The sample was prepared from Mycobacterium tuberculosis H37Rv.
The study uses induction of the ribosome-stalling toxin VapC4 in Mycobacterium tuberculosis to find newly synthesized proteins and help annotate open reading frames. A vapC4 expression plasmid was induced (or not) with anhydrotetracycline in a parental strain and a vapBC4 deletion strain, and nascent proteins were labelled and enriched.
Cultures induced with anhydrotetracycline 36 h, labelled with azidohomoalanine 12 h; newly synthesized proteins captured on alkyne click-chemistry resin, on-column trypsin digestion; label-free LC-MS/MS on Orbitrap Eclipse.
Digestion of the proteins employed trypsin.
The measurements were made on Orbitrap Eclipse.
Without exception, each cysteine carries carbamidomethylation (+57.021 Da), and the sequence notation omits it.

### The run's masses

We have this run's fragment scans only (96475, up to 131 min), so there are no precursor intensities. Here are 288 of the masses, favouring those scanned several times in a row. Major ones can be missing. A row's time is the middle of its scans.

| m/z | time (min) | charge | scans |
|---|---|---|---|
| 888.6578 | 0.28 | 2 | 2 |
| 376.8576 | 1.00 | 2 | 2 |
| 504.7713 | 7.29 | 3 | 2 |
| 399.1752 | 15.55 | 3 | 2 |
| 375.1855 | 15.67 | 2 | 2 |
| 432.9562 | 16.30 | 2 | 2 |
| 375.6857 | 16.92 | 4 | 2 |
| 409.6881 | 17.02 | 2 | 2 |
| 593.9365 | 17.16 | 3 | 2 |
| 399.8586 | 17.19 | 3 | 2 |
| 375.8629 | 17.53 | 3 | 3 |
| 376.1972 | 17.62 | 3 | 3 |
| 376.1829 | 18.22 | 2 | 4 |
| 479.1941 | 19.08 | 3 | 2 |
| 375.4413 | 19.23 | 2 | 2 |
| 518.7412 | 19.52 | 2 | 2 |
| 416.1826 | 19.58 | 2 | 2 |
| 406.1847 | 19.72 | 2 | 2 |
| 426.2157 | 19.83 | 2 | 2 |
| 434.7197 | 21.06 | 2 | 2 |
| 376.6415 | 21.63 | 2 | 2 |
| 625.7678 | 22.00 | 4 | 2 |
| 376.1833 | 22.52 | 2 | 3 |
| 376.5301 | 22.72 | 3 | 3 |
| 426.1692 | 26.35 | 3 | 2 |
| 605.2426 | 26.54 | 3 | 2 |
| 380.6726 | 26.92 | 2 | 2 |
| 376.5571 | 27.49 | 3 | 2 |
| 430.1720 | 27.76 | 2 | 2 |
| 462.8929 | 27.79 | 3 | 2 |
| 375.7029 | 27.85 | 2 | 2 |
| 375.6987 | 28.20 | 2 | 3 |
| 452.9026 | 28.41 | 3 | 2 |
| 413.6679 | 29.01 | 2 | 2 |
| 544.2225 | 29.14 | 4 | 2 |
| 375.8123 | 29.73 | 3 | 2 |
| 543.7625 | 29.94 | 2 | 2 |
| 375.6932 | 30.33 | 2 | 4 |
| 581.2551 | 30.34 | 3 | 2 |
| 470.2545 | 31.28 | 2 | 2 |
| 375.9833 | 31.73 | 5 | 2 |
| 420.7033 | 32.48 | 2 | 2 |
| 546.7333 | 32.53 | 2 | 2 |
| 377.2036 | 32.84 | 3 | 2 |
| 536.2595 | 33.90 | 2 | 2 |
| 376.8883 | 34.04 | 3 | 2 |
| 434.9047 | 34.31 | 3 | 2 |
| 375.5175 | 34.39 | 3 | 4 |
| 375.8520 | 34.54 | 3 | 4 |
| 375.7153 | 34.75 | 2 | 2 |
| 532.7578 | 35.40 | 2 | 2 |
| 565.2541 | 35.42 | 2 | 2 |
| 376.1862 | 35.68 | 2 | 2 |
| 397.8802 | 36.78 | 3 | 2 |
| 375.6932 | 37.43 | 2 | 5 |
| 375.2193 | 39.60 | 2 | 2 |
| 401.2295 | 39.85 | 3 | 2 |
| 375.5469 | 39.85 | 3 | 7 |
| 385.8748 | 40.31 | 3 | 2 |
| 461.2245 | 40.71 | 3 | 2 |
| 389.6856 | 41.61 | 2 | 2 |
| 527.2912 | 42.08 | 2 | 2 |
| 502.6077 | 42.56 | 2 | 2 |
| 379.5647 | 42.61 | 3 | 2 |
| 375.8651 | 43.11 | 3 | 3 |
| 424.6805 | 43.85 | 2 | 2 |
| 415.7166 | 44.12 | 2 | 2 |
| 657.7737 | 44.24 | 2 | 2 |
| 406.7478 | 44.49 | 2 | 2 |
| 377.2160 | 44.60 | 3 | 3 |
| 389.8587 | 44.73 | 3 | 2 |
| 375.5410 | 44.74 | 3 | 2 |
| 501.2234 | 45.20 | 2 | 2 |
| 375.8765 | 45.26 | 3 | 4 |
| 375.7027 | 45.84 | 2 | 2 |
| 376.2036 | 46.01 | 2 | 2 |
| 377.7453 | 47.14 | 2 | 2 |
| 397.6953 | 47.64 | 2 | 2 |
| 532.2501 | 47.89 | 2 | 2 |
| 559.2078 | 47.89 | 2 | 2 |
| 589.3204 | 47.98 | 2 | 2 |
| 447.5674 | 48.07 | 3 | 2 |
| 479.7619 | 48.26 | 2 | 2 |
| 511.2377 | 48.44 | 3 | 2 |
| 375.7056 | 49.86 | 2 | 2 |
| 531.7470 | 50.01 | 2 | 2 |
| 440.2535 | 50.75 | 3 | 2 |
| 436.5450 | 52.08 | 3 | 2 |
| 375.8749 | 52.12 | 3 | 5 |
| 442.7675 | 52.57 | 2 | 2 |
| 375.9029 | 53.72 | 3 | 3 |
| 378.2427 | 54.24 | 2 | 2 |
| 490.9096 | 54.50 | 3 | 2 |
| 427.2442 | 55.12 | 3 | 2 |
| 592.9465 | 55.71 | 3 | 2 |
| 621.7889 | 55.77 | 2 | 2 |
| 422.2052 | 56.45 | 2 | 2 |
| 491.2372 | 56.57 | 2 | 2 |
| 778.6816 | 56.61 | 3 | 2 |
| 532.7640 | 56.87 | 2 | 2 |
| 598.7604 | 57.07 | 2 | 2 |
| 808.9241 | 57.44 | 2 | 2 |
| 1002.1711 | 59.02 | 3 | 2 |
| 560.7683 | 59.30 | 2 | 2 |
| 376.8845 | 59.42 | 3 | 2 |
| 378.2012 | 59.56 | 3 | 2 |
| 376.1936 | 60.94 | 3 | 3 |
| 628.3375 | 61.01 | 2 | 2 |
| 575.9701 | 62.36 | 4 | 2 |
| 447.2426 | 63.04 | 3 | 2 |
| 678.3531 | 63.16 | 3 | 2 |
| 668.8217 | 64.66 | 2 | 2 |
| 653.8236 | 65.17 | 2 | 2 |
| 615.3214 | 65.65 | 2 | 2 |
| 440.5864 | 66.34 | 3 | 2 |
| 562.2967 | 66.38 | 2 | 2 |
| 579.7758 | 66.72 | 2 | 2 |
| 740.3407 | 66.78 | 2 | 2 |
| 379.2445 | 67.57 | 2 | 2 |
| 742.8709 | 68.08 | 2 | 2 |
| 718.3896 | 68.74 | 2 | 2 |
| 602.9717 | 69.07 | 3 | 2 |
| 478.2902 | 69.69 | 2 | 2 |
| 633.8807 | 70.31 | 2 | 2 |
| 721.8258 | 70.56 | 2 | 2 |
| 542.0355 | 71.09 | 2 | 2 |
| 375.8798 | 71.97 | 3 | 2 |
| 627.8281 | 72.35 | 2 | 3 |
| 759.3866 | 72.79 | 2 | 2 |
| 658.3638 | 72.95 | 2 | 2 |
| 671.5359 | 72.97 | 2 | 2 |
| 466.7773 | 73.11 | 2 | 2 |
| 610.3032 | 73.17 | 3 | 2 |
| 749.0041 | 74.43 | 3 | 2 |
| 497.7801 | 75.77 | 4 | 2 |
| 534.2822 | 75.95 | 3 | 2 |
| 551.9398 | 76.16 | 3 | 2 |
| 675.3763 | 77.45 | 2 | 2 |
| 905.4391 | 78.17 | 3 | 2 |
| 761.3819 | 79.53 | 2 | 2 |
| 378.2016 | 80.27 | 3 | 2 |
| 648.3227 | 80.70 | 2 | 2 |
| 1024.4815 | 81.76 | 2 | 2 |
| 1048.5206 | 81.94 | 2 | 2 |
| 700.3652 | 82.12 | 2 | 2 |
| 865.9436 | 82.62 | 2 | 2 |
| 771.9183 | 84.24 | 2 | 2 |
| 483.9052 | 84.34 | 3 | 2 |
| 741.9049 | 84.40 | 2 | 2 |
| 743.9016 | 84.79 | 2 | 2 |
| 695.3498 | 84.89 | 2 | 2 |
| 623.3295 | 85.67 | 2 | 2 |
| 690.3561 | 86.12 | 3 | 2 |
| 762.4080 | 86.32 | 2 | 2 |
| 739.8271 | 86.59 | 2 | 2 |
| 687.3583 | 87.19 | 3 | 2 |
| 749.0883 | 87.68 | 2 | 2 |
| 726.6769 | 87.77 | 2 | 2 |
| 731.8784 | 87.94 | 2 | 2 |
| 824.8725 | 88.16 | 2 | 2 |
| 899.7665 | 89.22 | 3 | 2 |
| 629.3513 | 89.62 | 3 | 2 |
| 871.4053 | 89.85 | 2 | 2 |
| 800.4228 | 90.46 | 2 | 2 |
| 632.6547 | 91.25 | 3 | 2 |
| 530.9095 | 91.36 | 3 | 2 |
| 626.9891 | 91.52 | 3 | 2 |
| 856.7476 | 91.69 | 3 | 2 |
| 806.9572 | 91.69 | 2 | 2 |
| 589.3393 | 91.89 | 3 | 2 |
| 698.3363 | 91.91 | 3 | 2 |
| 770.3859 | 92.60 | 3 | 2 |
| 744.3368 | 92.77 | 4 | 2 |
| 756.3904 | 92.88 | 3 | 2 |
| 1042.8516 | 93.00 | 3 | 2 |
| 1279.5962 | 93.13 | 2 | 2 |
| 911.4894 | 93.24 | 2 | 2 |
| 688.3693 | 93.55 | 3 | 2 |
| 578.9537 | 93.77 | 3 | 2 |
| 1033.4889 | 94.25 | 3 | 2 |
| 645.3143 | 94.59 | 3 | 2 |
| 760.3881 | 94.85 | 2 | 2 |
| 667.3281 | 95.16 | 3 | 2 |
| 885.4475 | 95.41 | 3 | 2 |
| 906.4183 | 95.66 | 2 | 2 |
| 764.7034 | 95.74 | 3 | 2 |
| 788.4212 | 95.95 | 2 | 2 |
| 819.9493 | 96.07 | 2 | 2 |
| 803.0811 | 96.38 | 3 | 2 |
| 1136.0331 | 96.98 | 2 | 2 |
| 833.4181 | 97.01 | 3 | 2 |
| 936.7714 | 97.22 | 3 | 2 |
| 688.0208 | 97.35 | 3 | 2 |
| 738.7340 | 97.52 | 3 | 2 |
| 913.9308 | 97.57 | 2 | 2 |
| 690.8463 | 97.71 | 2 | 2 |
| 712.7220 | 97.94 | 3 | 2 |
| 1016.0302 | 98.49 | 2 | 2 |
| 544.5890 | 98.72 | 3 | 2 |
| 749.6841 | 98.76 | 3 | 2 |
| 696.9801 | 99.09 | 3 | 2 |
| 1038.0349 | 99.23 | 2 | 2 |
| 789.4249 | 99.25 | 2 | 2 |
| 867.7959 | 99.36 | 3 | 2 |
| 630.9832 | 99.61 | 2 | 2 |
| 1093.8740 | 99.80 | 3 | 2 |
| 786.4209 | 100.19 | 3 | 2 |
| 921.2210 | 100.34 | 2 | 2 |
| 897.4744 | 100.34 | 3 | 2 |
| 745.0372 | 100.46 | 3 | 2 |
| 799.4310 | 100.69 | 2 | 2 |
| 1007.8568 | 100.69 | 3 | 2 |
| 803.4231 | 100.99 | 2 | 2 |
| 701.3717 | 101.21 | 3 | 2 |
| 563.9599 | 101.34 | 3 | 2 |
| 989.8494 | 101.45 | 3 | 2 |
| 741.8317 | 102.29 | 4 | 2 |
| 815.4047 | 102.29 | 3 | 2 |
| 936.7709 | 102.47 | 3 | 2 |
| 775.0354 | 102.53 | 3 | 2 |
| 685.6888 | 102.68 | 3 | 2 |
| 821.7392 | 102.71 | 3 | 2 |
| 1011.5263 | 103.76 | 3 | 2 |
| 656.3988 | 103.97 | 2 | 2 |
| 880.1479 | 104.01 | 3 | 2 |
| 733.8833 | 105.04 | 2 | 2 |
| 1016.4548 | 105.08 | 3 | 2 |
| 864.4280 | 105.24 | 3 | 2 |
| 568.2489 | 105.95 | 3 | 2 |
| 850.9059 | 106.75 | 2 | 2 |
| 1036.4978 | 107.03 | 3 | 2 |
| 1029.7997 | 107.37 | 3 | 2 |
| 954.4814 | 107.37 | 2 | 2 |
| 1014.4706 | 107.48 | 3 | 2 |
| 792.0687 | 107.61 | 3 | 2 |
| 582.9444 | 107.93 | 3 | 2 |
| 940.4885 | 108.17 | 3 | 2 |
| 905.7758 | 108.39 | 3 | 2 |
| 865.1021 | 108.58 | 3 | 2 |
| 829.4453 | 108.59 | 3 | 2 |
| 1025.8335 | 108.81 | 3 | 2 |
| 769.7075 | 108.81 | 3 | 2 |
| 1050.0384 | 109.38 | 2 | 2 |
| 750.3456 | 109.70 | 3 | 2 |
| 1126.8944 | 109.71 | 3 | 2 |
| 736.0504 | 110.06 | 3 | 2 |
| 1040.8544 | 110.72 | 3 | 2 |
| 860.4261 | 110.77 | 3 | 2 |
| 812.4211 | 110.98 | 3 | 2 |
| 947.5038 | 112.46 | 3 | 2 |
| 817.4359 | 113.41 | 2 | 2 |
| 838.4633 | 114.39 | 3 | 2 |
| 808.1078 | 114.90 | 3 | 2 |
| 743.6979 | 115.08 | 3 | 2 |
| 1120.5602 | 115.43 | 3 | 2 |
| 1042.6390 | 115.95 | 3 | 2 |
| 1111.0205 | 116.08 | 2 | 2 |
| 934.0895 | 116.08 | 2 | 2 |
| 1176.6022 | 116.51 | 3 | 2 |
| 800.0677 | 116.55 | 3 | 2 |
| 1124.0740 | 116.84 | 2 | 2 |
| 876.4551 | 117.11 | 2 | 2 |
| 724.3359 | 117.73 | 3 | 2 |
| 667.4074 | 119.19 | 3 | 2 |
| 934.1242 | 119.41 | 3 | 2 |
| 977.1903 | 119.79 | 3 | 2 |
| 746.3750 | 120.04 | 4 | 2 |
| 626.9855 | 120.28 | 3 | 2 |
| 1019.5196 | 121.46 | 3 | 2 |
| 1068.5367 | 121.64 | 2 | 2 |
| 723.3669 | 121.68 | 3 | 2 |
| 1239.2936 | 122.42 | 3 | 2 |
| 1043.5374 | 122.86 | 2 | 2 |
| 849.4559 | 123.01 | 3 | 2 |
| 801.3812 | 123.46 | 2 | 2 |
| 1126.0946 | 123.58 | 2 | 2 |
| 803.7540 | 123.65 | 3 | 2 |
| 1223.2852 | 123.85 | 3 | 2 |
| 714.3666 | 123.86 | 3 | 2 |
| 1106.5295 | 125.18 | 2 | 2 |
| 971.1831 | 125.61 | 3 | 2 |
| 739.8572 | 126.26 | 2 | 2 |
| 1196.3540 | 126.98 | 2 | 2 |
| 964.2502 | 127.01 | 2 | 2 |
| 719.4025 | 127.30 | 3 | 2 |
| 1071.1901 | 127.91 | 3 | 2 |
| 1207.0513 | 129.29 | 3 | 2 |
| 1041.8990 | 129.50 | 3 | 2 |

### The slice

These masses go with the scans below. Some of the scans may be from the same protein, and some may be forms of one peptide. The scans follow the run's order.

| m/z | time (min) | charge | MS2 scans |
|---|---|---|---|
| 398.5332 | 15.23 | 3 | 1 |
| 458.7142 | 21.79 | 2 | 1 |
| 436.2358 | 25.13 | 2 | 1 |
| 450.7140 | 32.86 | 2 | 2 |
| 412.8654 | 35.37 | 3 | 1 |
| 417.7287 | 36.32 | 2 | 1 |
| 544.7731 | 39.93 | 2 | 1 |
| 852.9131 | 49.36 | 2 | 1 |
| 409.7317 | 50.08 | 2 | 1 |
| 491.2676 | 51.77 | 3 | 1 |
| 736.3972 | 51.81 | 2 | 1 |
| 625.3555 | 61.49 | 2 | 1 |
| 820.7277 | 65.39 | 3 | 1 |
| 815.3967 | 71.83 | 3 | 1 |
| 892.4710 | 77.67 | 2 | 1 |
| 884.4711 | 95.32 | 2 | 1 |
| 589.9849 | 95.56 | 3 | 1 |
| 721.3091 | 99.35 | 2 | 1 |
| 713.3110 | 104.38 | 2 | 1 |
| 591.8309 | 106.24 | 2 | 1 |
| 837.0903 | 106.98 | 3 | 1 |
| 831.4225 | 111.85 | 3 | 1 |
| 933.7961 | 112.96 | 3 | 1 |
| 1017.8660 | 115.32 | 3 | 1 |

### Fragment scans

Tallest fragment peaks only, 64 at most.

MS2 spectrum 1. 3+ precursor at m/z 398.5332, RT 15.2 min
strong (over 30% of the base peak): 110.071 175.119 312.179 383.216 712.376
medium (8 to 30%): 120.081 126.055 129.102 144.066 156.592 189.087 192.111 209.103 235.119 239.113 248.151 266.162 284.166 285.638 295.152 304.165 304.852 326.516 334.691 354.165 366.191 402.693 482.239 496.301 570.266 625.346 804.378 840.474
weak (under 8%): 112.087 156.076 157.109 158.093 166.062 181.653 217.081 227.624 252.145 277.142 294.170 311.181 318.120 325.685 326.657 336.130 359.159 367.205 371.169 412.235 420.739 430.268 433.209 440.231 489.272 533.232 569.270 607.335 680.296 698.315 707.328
Matched peaks: 175.119: y1, 304.165: y2, 433.209: y3, 570.266: y4, 285.638: y4(2+), 707.328: y5, 354.165: y5(2+), 804.378: y6, 402.693: y6(2+), 157.109: y1-H2O, 158.093: y1-NH3, 110.071: imm H, 112.087: imm R-NH3, 120.081: imm F
What it could be:
  NFKPHHEER	99%
Probable co-eluting peptide: DTHKSEIAHR, 3+, precursor 398.54. Ions: 217.081: b2, 312.179: y2, 383.216: y3, 482.239: b4, 496.301: y4, 569.270: b5, 625.346: y5, 698.315: b6, 712.376: y6, 840.474: y7

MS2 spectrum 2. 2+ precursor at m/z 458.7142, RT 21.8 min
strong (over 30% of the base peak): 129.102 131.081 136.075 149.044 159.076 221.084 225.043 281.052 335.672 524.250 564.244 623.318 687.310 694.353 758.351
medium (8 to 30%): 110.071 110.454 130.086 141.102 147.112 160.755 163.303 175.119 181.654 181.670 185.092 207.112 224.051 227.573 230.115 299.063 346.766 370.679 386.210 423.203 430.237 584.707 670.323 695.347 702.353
Matched peaks: 175.119: y1, 423.203: y3, 524.250: y4, 687.310: y5, 758.351: y6, 159.076: b2, 230.115: b3, 623.318: y5-CH4SO, 694.353: y6-CH4SO, 131.081: a2, 136.075: imm Y
What it could be:
  SAAYTM[Oxidation]TR	99%

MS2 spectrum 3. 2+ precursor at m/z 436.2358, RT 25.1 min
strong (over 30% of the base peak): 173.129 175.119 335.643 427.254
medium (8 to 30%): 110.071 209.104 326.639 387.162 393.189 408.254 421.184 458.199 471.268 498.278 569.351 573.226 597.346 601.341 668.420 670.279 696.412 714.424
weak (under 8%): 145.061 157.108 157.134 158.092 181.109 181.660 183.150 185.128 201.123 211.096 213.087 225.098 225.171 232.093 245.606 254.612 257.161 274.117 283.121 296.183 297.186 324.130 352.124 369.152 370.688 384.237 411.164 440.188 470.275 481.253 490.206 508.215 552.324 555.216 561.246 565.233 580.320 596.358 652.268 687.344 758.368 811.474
Matched peaks: 175.119: y1, 471.268: y4, 687.344: y6, 185.128: b2, 157.108: y1-H2O, 158.092: y1-NH3, 370.688: y7-H2O(2+), 157.134: a2
What it could be:
  LATDPQAR	90%
Probable co-eluting peptide: RINNVVR, 2+, precursor 435.77. Ions: 384.237: b3, 498.278: b4, 597.346: b5, 601.341: y5, 696.412: b6, 714.424: y6

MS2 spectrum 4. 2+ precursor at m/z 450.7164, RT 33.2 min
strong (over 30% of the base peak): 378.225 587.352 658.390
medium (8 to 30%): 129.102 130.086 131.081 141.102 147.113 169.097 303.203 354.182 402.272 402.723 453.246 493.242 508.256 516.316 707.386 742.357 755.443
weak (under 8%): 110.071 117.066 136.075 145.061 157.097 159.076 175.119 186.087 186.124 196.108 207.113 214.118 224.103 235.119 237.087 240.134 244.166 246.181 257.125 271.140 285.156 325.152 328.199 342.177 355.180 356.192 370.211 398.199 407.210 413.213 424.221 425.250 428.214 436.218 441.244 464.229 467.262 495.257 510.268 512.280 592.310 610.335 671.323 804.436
Against scan 2, the neutral mass is about 16.00 Da lighter. Recurring here: that scan's b2 and y1. Moved by the same mass: that scan's y3 to 407.210, y4 to 508.256, y5 to 671.323, y6 to 742.357.
Matched peaks: 175.119: y1, 407.210: y3, 508.256: y4, 671.323: y5, 742.357: y6, 159.076: b2, 398.199: y7-H2O(2+), 131.081: a2, 136.075: imm Y
What it could be:
  SAAYTMTR	90%
Probable co-eluting peptide: GSPAANVGVK, 2+, precursor 450.25. Ions: 145.061: b2, 147.113: y1, 246.181: y2, 303.203: y3, 402.272: y4, 516.316: y5, 587.352: y6, 658.390: y7, 755.443: y8

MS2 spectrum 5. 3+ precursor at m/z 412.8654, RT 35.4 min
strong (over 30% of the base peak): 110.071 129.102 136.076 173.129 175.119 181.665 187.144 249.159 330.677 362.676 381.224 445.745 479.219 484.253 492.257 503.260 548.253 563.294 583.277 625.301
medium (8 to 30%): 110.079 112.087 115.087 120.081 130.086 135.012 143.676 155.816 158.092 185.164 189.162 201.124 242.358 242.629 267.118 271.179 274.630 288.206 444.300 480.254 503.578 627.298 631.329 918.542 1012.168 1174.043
Matched peaks: 175.119: y1, 492.257: y4, 381.224: y6(2+), 445.745: y7(2+), 503.260: y8(2+), 583.277: y9(2+), 158.092: y1-NH3, 631.329: y5-NH3, 112.087: imm R-NH3, 136.076: imm Y
What it could be:
  ACDEIRPGYR	99%

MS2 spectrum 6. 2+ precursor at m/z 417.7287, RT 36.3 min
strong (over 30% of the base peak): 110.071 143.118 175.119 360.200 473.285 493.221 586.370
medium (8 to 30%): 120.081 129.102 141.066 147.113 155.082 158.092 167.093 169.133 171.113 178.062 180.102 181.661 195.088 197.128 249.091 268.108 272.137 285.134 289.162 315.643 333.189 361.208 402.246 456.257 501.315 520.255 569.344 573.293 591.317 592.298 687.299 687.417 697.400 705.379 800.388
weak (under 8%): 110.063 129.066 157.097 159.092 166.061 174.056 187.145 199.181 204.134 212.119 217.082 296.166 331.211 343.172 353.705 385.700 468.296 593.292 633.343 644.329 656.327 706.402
Matched peaks: 175.119: y1, 289.162: y2, 360.200: y3, 473.285: y4, 586.370: y5, 687.417: y6, 249.091: b2, 158.092: y1-NH3, 272.137: y2-NH3, 343.172: y3-NH3, 456.257: y4-NH3, 569.344: y5-NH3
What it could be:
  M[Oxidation]TILANR	99%
Probable co-eluting peptide: AVANGHTDVLGHCTGR, 4+, precursor 416.95. Ions: 171.113: b2, 333.189: y3, 493.221: y4, 687.299: y6, 800.388: y7

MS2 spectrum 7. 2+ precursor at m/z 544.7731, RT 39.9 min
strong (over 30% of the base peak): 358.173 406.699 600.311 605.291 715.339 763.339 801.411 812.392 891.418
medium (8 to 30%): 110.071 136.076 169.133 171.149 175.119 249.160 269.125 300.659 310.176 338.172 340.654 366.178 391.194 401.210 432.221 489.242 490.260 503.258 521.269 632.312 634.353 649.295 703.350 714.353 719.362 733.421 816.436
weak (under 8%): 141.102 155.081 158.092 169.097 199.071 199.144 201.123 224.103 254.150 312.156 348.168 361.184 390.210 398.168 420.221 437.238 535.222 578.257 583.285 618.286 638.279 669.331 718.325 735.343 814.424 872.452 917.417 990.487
Matched peaks: 175.119: y1, 489.242: y4, 618.286: y5, 715.339: y6, 358.173: y6(2+), 812.392: y7, 406.699: y7(2+), 158.092: y1-NH3, 249.160: a2, 437.238: internal LPPE, 638.279: internal PPEAQD, 136.076: imm Y
What it could be:
  YLPPEAQDR	99%
Probable co-eluting peptide: DLHPDANPGNPAAGER, 3+, precursor 544.26. Ions: 361.184: y3, 366.178: b3, 432.221: y4, 503.258: y5, 578.257: b5, 600.311: y6, 649.295: b6, 714.353: y7, 763.339: b7, 917.417: b9

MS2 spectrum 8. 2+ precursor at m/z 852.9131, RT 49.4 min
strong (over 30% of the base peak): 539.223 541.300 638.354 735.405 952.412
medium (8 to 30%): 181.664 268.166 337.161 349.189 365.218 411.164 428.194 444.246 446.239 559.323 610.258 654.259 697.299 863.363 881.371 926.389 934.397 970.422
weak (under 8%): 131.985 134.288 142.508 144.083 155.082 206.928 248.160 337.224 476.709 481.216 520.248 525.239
Matched peaks: 444.246: y5, 541.300: y6, 638.354: y7, 735.405: y8, 411.164: b4, 539.223: b5, 610.258: b6, 697.299: b7, 970.422: b10, 881.371: b9-H2O, 952.412: b10-H2O, 476.709: b10-H2O(2+), 525.239: b11-H2O(2+), 155.082: internal PG, 268.166: internal PGL, 337.161: internal AHQ, 349.189: internal PPPG, 365.218: internal PPGL, 446.239: internal PPPPG, 559.323: internal PPPPGL
What it could be:
  SDAHQASTTAPPPPGLTG	90%

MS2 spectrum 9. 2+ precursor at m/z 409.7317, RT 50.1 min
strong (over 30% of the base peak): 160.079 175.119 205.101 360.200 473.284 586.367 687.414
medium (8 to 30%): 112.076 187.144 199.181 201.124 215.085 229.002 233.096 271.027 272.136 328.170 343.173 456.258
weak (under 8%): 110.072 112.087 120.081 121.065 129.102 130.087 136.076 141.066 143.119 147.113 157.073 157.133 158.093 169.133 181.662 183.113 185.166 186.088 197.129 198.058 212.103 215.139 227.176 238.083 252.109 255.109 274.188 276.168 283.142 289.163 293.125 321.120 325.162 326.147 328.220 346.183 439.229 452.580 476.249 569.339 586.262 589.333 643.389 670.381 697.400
Relative to scan 6, the neutral mass is about 15.99 Da lighter. Recurring here: scan 6's y1, y2, y3, y4, y5 and y6. Shifted by that mass: scan 6's b2 to 233.096.
Matched peaks: 175.119: y1, 289.163: y2, 360.200: y3, 473.284: y4, 586.367: y5, 687.414: y6, 233.096: b2, 346.183: b3, 158.093: y1-NH3, 272.136: y2-NH3, 343.173: y3-NH3, 456.258: y4-NH3, 569.339: y5-NH3, 215.085: b2-H2O, 328.170: b3-H2O, 205.101: a2, 186.088: internal AN, 187.144: internal TI-CO, 197.129: internal TI-H2O, 199.181: internal IL-CO, 215.139: internal TI, 227.176: internal IL, 112.087: imm R-NH3
What it could be:
  MTILANR	99%

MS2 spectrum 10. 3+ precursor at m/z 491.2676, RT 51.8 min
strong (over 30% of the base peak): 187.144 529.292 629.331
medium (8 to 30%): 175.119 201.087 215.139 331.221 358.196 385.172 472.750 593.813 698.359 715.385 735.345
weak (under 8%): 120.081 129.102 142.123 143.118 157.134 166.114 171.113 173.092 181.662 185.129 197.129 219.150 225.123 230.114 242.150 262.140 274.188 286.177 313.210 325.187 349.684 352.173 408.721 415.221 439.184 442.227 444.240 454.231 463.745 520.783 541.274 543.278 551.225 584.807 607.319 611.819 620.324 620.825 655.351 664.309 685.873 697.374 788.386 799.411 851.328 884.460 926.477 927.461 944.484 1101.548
Matched peaks: 175.119: y1, 331.221: y2, 166.114: y2(2+), 715.385: y6, 358.196: y6(2+), 408.721: y7(2+), 444.240: y8(2+), 944.484: y9, 472.750: y9(2+), 529.292: y10(2+), 593.813: y11(2+), 629.331: y12(2+), 685.873: y13(2+), 215.139: b2, 286.177: b3, 415.221: b4, 313.210: y2-H2O, 697.374: y6-H2O, 698.359: y6-NH3, 349.684: y6-NH3(2+), 799.411: y7-NH3, 926.477: y9-H2O, 927.461: y9-NH3, 463.745: y9-H2O(2+), 520.783: y10-NH3(2+), 584.807: y11-H2O(2+), 620.324: y12-H2O(2+), 620.825: y12-NH3(2+), 197.129: b2-H2O, 187.144: a2, 143.118: internal LG-CO, 157.134: internal LA-CO, 171.113: internal LG, 173.092: internal AT, 185.129: internal LA, 201.087: internal AE, 230.114: internal GAT, 242.150: internal LGA, 385.172: internal PTAD, 541.274: internal PTADR
What it could be:
  TLAELGATPTADRR	99%

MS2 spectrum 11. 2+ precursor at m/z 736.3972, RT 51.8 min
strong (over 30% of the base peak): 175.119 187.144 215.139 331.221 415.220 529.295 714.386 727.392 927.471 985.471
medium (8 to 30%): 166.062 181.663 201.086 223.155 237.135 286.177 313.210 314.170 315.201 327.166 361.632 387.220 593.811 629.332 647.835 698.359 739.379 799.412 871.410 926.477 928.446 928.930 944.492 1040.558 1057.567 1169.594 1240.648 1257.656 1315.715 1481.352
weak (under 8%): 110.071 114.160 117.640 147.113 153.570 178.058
The same neutral mass as scan 10, at another charge and at about the same time. Shared peaks include that scan's b3, b4, y1, y2, y9, y10(2+), y11(2+) and y12(2+).
Matched peaks: 175.119: y1, 331.221: y2, 944.492: y9, 1057.567: y10, 529.295: y10(2+), 593.811: y11(2+), 1257.656: y12, 629.332: y12(2+), 215.139: b2, 286.177: b3, 415.220: b4, 313.210: y2-H2O, 698.359: y6-NH3, 799.412: y7-NH3, 926.477: y9-H2O, 927.471: y9-NH3, 1040.558: y10-NH3, 1169.594: y11-NH3, 187.144: a2, 727.392: precursor-H2O(2+), 201.086: internal AE, 314.170: internal LAE, 327.166: internal GATP
What it could be:
  TLAELGATPTADRR	90%

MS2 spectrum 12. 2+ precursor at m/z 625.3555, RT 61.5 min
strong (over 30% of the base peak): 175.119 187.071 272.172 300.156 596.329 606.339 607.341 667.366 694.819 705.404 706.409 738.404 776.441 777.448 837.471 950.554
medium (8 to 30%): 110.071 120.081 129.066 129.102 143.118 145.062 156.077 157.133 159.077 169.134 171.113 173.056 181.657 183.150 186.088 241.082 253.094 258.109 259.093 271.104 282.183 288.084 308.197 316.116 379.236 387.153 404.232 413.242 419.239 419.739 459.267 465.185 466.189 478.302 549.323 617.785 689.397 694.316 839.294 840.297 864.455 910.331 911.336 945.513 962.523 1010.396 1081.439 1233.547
Matched peaks: 175.119: y1, 459.267: y5, 596.329: y6, 667.366: y7, 738.404: y8, 837.471: y9, 419.239: y9(2+), 950.554: y10, 187.071: b2, 300.156: b3, 413.242: b4, 159.077: a2, 186.088: internal AGG, 110.071: imm H, 419.739: y9(2+)+i
What it could be:
  DALLVAAHAGGVR	99%
Probable co-eluting peptide: AGEEVPPLAVAGSDDGHDH, 3+, precursor 624.95. Ions: 129.066: b2, 156.077: y1, 258.109: b3, 271.104: y2, 387.153: b4, 465.185: y4, 839.294: y8, 864.455: b9, 910.331: y9

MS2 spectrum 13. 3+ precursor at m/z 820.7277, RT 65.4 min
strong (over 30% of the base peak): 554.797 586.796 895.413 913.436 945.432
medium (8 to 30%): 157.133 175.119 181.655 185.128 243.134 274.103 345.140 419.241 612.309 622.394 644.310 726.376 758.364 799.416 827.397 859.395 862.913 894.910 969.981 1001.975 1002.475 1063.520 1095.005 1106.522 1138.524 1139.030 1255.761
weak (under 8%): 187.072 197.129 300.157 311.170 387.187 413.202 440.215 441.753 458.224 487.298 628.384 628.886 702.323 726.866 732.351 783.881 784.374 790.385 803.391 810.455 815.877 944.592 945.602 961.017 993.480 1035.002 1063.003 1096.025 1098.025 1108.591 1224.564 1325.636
Matched peaks: 175.119: y1, 790.385: y7, 586.796: y10(2+), 644.310: y11(2+), 758.364: y13(2+), 815.877: y14(2+), 859.395: y15(2+), 894.910: y16(2+), 945.432: y17(2+), 1001.975: y18(2+), 1095.005: y20(2+), 1138.524: y21(2+), 185.128: b2, 458.224: b5, 387.187: y7-NH3(2+), 554.797: y10-CH4SO(2+), 612.309: y11-CH4SO(2+), 783.881: y14-CH4SO(2+), 827.397: y15-CH4SO(2+), 862.913: y16-CH4SO(2+), 913.436: y17-CH4SO(2+), 969.981: y18-CH4SO(2+), 1063.003: y20-CH4SO(2+), 1106.522: y21-CH4SO(2+), 311.170: b4-H2O, 440.215: b5-H2O, 157.133: a2, 187.072: internal GE, 243.134: internal EL, 274.103: internal SGE, 300.157: internal GEL, 345.140: internal ASGE, 895.413: y16(2+)+i, 1002.475: y18(2+)+i, 1139.030: y21(2+)+i
What it could be:
  LASGELTASDIDDPERPNASM[Oxidation]VR	99%

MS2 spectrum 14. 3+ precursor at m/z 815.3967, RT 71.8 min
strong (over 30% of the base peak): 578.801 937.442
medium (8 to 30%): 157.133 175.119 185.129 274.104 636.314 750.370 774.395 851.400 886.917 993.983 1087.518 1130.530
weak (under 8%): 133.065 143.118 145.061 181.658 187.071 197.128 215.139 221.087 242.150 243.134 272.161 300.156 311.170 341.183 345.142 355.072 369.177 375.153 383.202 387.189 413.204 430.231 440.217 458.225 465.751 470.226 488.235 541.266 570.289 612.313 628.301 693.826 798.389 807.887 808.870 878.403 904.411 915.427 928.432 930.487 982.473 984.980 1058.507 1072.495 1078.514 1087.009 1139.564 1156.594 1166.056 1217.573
Against scan 13, this peptide measures about 15.99 Da lighter. Shared peaks include scan 13's b2, b5 and y1. Shifted by that mass, divided by the ion's charge: scan 13's y7 to 774.395, y10(2+) to 578.801, y11(2+) to 636.314, y13(2+) to 750.370, y14(2+) to 807.887.
Matched peaks: 175.119: y1, 774.395: y7, 930.487: y8, 465.751: y8(2+), 1156.594: y10, 578.801: y10(2+), 636.314: y11(2+), 693.826: y12(2+), 750.370: y13(2+), 807.887: y14(2+), 851.400: y15(2+), 886.917: y16(2+), 937.442: y17(2+), 993.983: y18(2+), 1058.507: y19(2+), 1087.009: y20(2+), 1130.530: y21(2+), 1166.056: y22(2+), 185.129: b2, 272.161: b3, 458.225: b5, 1139.564: y10-NH3, 570.289: y10-NH3(2+), 878.403: y16-NH3(2+), 928.432: y17-H2O(2+), 984.980: y18-H2O(2+), 1078.514: y20-NH3(2+), 311.170: b4-H2O, 440.217: b5-H2O, 157.133: a2, 430.231: a5, 145.061: internal SG, 187.071: internal GE, 197.128: internal LT-H2O, 215.139: internal LT, 243.134: internal EL, 274.104: internal SGE, 300.156: internal GEL, 345.142: internal ASGE, 375.153: internal TASD, 383.202: internal PER, 387.189: internal SGEL, 1087.518: y20(2+)+i
What it could be:
  LASGELTASDIDDPERPNASMVR	99%

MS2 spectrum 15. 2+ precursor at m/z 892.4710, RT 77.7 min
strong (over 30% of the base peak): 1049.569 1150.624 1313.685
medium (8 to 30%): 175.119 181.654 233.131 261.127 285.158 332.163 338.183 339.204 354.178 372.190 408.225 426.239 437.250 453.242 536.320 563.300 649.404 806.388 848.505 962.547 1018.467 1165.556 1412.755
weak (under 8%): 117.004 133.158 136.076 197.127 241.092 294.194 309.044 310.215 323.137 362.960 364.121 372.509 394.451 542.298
Matched peaks: 175.119: y1, 338.183: y2, 437.250: y3, 536.320: y4, 649.404: y5, 848.505: y7, 962.547: y8, 1049.569: y9, 1150.624: y10, 1313.685: y11, 1412.755: y12, 285.158: b3, 372.190: b4, 354.178: b4-H2O, 453.242: b5-H2O, 136.076: imm Y
What it could be:
  LGNSVYTSNAQLVVYR	99%

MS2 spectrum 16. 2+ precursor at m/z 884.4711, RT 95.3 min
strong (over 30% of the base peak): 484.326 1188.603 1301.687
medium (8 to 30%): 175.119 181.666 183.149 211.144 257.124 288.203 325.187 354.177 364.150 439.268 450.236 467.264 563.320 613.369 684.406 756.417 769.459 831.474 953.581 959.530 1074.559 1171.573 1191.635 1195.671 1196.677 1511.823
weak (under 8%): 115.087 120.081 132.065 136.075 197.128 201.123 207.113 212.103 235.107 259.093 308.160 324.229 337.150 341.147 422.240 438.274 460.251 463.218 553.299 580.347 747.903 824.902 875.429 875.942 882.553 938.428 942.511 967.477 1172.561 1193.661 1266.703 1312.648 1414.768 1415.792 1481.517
Matched peaks: 175.119: y1, 484.326: y4, 613.369: y5, 684.406: y6, 831.474: y7, 959.530: y8, 1074.559: y9, 1188.603: y10, 1301.687: y11, 1414.768: y12, 1511.823: y13, 756.417: y13(2+), 257.124: b3, 354.177: b4, 467.264: b5, 580.347: b6, 942.511: y8-NH3, 1171.573: y10-NH3, 747.903: y13-NH3(2+), 337.150: b4-NH3, 450.236: b5-NH3, 563.320: b6-NH3, 115.087: a2, 439.268: a5, 183.149: internal PL-CO, 211.144: internal PL, 212.103: internal NP, 324.229: internal PLI, 325.187: internal NPL, 438.274: internal NPLI, 553.299: internal PLIND, 120.081: imm F
What it could be:
  AANPLINDQFAEPLVR	99%

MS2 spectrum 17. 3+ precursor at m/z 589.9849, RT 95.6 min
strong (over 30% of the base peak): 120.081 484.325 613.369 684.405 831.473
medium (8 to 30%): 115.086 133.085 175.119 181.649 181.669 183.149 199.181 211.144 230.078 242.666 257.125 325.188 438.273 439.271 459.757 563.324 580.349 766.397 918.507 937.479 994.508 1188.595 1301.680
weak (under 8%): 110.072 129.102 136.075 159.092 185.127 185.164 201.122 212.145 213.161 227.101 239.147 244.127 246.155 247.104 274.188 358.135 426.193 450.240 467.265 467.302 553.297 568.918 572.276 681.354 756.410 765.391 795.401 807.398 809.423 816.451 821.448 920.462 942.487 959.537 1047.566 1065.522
Same neutral mass as scan 16, at another charge and at about the same time. Recurring here: scan 16's y4, y5, y6, y7, y8, y10, y11 and y13(2+).
Matched peaks: 175.119: y1, 274.188: y2, 484.325: y4, 242.666: y4(2+), 613.369: y5, 684.405: y6, 831.473: y7, 959.537: y8, 1188.595: y10, 1301.680: y11, 756.410: y13(2+), 257.125: b3, 467.265: b5, 580.349: b6, 809.423: b8, 937.479: b9, 467.302: y4-NH3, 450.240: b5-NH3, 563.324: b6-NH3, 920.462: b9-NH3, 115.086: a2, 439.271: a5, 183.149: internal PL-CO, 185.164: internal LV-CO, 211.144: internal PL, 213.161: internal LV, 227.101: internal EP, 230.078: internal ND, 325.188: internal NPL, 358.135: internal NDQ, 438.273: internal NPLI, 553.297: internal PLIND, 681.354: internal PLINDQ, 120.081: imm F
What it could be:
  AANPLINDQFAEPLVR	99%

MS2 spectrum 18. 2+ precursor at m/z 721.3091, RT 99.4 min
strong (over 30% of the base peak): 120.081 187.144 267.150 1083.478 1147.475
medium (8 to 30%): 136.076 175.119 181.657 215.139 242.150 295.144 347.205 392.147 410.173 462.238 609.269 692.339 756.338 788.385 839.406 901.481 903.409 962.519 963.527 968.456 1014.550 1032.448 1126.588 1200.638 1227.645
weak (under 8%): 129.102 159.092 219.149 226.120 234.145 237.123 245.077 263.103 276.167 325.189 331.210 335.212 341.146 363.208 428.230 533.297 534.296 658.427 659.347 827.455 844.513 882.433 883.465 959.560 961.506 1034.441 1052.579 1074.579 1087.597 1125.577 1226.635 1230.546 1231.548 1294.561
Matched peaks: 175.119: y1, 276.167: y2, 347.205: y3, 462.238: y4, 609.269: y5, 756.338: y6, 903.409: y7, 1032.448: y8, 1147.475: y9, 295.144: b2, 410.173: b3, 692.339: y6-CH4SO, 839.406: y7-CH4SO, 968.456: y8-CH4SO, 1083.478: y9-CH4SO, 1230.546: y10-CH4SO, 267.150: a2, 245.077: internal DE, 263.103: internal FD, 392.147: internal FDE, 120.081: imm F, 1231.548: y10-CH4SO+i
What it could be:
  FFDEFFM[Oxidation]DATR	99%
Probable co-eluting peptide: LQWILENVDGVR, 2+, precursor 721.40. Ions: 242.150: b2, 331.210: y3, 428.230: b3, 659.347: y6, 901.481: y8, 1200.638: y10

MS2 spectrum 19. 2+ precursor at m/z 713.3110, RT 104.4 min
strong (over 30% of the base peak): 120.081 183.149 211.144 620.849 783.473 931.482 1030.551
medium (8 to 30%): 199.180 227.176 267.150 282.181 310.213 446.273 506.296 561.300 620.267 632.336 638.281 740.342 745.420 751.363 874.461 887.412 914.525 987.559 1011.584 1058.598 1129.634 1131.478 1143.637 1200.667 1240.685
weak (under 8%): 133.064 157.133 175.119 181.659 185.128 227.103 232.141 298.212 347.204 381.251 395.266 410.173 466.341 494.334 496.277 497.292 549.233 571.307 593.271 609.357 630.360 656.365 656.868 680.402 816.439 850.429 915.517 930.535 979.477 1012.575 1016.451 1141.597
Compared with scan 18, this peptide measures about 16.00 Da lighter. Recurring here: that scan's b3, y1 and y3. Shifted by that mass: that scan's y5 to 593.271, y6 to 740.342, y7 to 887.412, y8 to 1016.451, y9 to 1131.478.
Matched peaks: 175.119: y1, 347.204: y3, 593.271: y5, 740.342: y6, 887.412: y7, 1016.451: y8, 1131.478: y9, 410.173: b3, 267.150: a2, 120.081: imm F
What it could be:
  FFDEFFMDATR	90%
Probable co-eluting peptide: IAPLVGELADTLGR, 2+, precursor 712.91. Ions: 185.128: b2, 232.141: y2, 282.181: b3, 395.266: b4, 446.273: y4, 494.334: b5, 561.300: y5, 632.336: y6, 680.402: b7, 745.420: y7, 874.461: y8, 931.482: y9, 1030.551: y10, 1143.637: y11, 1240.685: y12

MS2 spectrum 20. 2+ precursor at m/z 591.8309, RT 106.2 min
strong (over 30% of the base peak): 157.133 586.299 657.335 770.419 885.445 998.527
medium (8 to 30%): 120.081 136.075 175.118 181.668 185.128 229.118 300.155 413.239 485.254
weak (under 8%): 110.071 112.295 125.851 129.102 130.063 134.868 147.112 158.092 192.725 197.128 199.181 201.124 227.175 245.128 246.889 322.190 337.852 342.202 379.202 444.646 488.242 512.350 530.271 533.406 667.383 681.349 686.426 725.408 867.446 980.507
Matched peaks: 175.118: y1, 322.190: y2, 485.254: y3, 586.299: y4, 657.335: y5, 770.419: y6, 885.445: y7, 998.527: y8, 185.128: b2, 413.239: b4, 158.092: y1-NH3, 157.133: a2, 199.181: internal LI-CO, 201.124: internal ID-CO, 227.175: internal LI, 229.118: internal ID, 300.155: internal DLA, 342.202: internal LID, 120.081: imm F, 136.075: imm Y
What it could be:
  ALIDLATYFR	99%

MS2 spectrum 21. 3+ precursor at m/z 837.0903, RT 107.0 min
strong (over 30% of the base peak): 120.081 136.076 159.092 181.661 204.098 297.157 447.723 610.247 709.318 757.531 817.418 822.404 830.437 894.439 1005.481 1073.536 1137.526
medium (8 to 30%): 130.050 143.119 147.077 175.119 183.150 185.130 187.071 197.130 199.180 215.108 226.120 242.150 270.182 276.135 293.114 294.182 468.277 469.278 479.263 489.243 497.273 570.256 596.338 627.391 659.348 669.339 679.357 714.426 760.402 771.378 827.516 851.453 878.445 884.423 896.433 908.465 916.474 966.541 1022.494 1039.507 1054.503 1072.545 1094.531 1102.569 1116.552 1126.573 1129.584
Matched peaks: 294.182: y2, 570.256: y4, 669.339: y5, 894.439: y7, 447.723: y7(2+), 1022.494: y8, 1137.526: y9, 185.130: b2, 966.541: b9, 830.437: y7-CH4SO, 1005.481: y8-NH3, 297.157: internal PAQ, 497.273: internal PAQTV, 596.338: internal PAQTVV, 120.081: imm F, 136.076: imm Y, 159.092: imm W
What it could be:
  LAWPAQTVVYEIDQPQVM[Oxidation]EFK via the M+1 peak	90%

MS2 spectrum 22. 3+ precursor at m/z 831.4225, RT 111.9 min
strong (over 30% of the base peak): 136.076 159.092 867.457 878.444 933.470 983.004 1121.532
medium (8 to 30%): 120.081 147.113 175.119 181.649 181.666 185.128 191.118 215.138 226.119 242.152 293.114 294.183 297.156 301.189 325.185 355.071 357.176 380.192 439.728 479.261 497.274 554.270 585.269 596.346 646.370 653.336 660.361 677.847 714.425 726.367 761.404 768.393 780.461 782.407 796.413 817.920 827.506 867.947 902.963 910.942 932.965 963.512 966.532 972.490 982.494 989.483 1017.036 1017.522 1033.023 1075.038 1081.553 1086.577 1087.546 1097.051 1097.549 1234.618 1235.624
Matched peaks: 147.113: y1, 294.183: y2, 554.270: y4, 653.336: y5, 878.444: y7, 439.728: y7(2+), 1121.532: y9, 1234.618: y10, 185.128: b2, 768.393: b7, 867.457: b8, 966.532: b9, 989.483: y8-NH3, 297.156: internal PAQ, 325.185: internal PQV, 357.176: internal IDQ, 497.274: internal PAQTV, 585.269: internal PQVME, 120.081: imm F, 136.076: imm Y, 159.092: imm W, 1235.624: y10+i
What it could be:
  LAWPAQTVVYEIDQPQVMEFK	99%

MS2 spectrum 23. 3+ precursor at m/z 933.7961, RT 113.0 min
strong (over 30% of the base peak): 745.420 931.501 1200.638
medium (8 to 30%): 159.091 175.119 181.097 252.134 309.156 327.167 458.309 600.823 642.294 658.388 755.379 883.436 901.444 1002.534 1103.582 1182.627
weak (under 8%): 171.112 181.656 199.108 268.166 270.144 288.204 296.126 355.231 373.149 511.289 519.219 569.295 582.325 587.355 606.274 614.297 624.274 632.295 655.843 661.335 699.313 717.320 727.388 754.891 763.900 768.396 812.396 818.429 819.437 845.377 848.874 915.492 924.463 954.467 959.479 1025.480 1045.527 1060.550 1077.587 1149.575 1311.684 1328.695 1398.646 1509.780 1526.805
Matched peaks: 175.119: y1, 288.204: y2, 458.309: y4, 587.355: y5, 658.388: y6, 745.420: y7, 931.501: y8, 1002.534: y9, 1103.582: y10, 1200.638: y11, 600.823: y11(2+), 1328.695: y12, 1526.805: y14, 763.900: y14(2+), 373.149: b3, 642.294: b6, 755.379: b7, 812.396: b8, 883.436: b9, 954.467: b10, 1182.627: y11-H2O, 1311.684: y12-NH3, 655.843: y12-H2O(2+), 1509.780: y14-NH3, 754.891: y14-H2O(2+), 624.274: b6-H2O, 614.297: a6, 171.112: internal LG, 181.097: internal PT-H2O, 199.108: internal PT, 252.134: internal PTA-H2O, 270.144: internal PTA, 309.156: internal PTQ-H2O, 327.167: internal PTQ, 511.289: internal PTALGA, 159.091: imm W
What it could be:
  ADWPTALGAAGFDPTQPTAWSAEGLLR	99%

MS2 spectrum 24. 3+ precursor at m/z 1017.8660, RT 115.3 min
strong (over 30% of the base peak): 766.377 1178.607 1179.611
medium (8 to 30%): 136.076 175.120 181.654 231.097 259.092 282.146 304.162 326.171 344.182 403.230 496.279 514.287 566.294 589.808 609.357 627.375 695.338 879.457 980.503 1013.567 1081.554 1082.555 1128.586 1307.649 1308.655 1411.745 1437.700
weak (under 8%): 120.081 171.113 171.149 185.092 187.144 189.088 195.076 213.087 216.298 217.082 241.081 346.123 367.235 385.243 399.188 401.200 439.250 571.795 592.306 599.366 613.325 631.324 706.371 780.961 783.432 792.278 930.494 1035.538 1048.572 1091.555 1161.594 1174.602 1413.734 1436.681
Matched peaks: 175.120: y1, 1013.567: y9, 1128.586: y10, 1411.745: y13, 706.371: y13(2+), 1035.538: b10, 171.149: a2, 120.081: imm F
What it could be:
  VVEEPPPSTVFLLCAPSVDPEDIAVTLR via the M+1 peak	55%

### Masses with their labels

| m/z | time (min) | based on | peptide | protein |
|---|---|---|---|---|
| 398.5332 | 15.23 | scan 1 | NFKPHHEER | Rv0726c |
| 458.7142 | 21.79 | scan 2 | SAAYTM[Oxidation]TR | Rv0726c |
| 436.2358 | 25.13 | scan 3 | LATDPQAR | DNA polymerase III subunit delta' (O06363) |
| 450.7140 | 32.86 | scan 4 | SAAYTMTR | Rv0726c |
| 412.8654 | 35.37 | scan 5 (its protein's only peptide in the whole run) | ACDEIRPGYR | parE1 (rests on one peptide) |
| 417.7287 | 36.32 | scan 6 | M[Oxidation]TILANR | Rv0726c |
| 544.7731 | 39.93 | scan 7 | YLPPEAQDR | Rv0726c |
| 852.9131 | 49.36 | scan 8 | SDAHQASTTAPPPPGLTG | Rv0726c |
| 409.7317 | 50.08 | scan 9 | MTILANR | Rv0726c |
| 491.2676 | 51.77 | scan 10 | TLAELGATPTADRR | Rv0726c |
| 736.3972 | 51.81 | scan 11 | TLAELGATPTADRR | Rv0726c |
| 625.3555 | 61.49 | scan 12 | DALLVAAHAGGVR | DNA polymerase III subunit delta' (O06363) |
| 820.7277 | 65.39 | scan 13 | LASGELTASDIDDPERPNASM[Oxidation]VR | Rv0726c |
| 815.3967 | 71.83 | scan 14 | LASGELTASDIDDPERPNASMVR | Rv0726c |
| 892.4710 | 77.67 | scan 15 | LGNSVYTSNAQLVVYR | mtc28 |
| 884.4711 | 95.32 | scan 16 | AANPLINDQFAEPLVR | Rv0726c |
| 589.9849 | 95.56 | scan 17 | AANPLINDQFAEPLVR | Rv0726c |
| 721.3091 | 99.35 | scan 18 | FFDEFFM[Oxidation]DATR | Rv0726c |
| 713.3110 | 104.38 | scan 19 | FFDEFFMDATR | Rv0726c |
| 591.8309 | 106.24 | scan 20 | ALIDLATYFR | DNA polymerase III subunit delta' (O06363) |
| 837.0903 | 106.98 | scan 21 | LAWPAQTVVYEIDQPQVM[Oxidation]EFK via the M+1 peak | Rv0726c |
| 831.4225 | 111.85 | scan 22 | LAWPAQTVVYEIDQPQVMEFK | Rv0726c |
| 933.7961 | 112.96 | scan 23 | ADWPTALGAAGFDPTQPTAWSAEGLLR | Rv0726c |
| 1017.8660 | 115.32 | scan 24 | VVEEPPPSTVFLLCAPSVDPEDIAVTLR via the M+1 peak (uncertain) | DNA polymerase III subunit delta' (O06363), if the peptide is right |

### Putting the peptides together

- Scans 1, 2, 4, 6, 7, 8, 9, 10, 11, 13, 14, 16, 17, 18, 19, 21, 22 and 23: 11 peptides of Putative S-adenosyl-L-methionine-dependent methyltransferase Rv0726c (Rv0726c, P9WFI7). These scans cover residues 37-52, 62-84, 95-105, 125-145, 148-161, 169-204, 226-234, 239-245 and 342-367 of its 367 residues.
- Scans 3, 12 and 20: 3 peptides of DNA polymerase III subunit delta' (Rv3644c, O06363). These scans cover residues 219-226 and 321-343 of its 401 residues. Scan 24 may belong here too.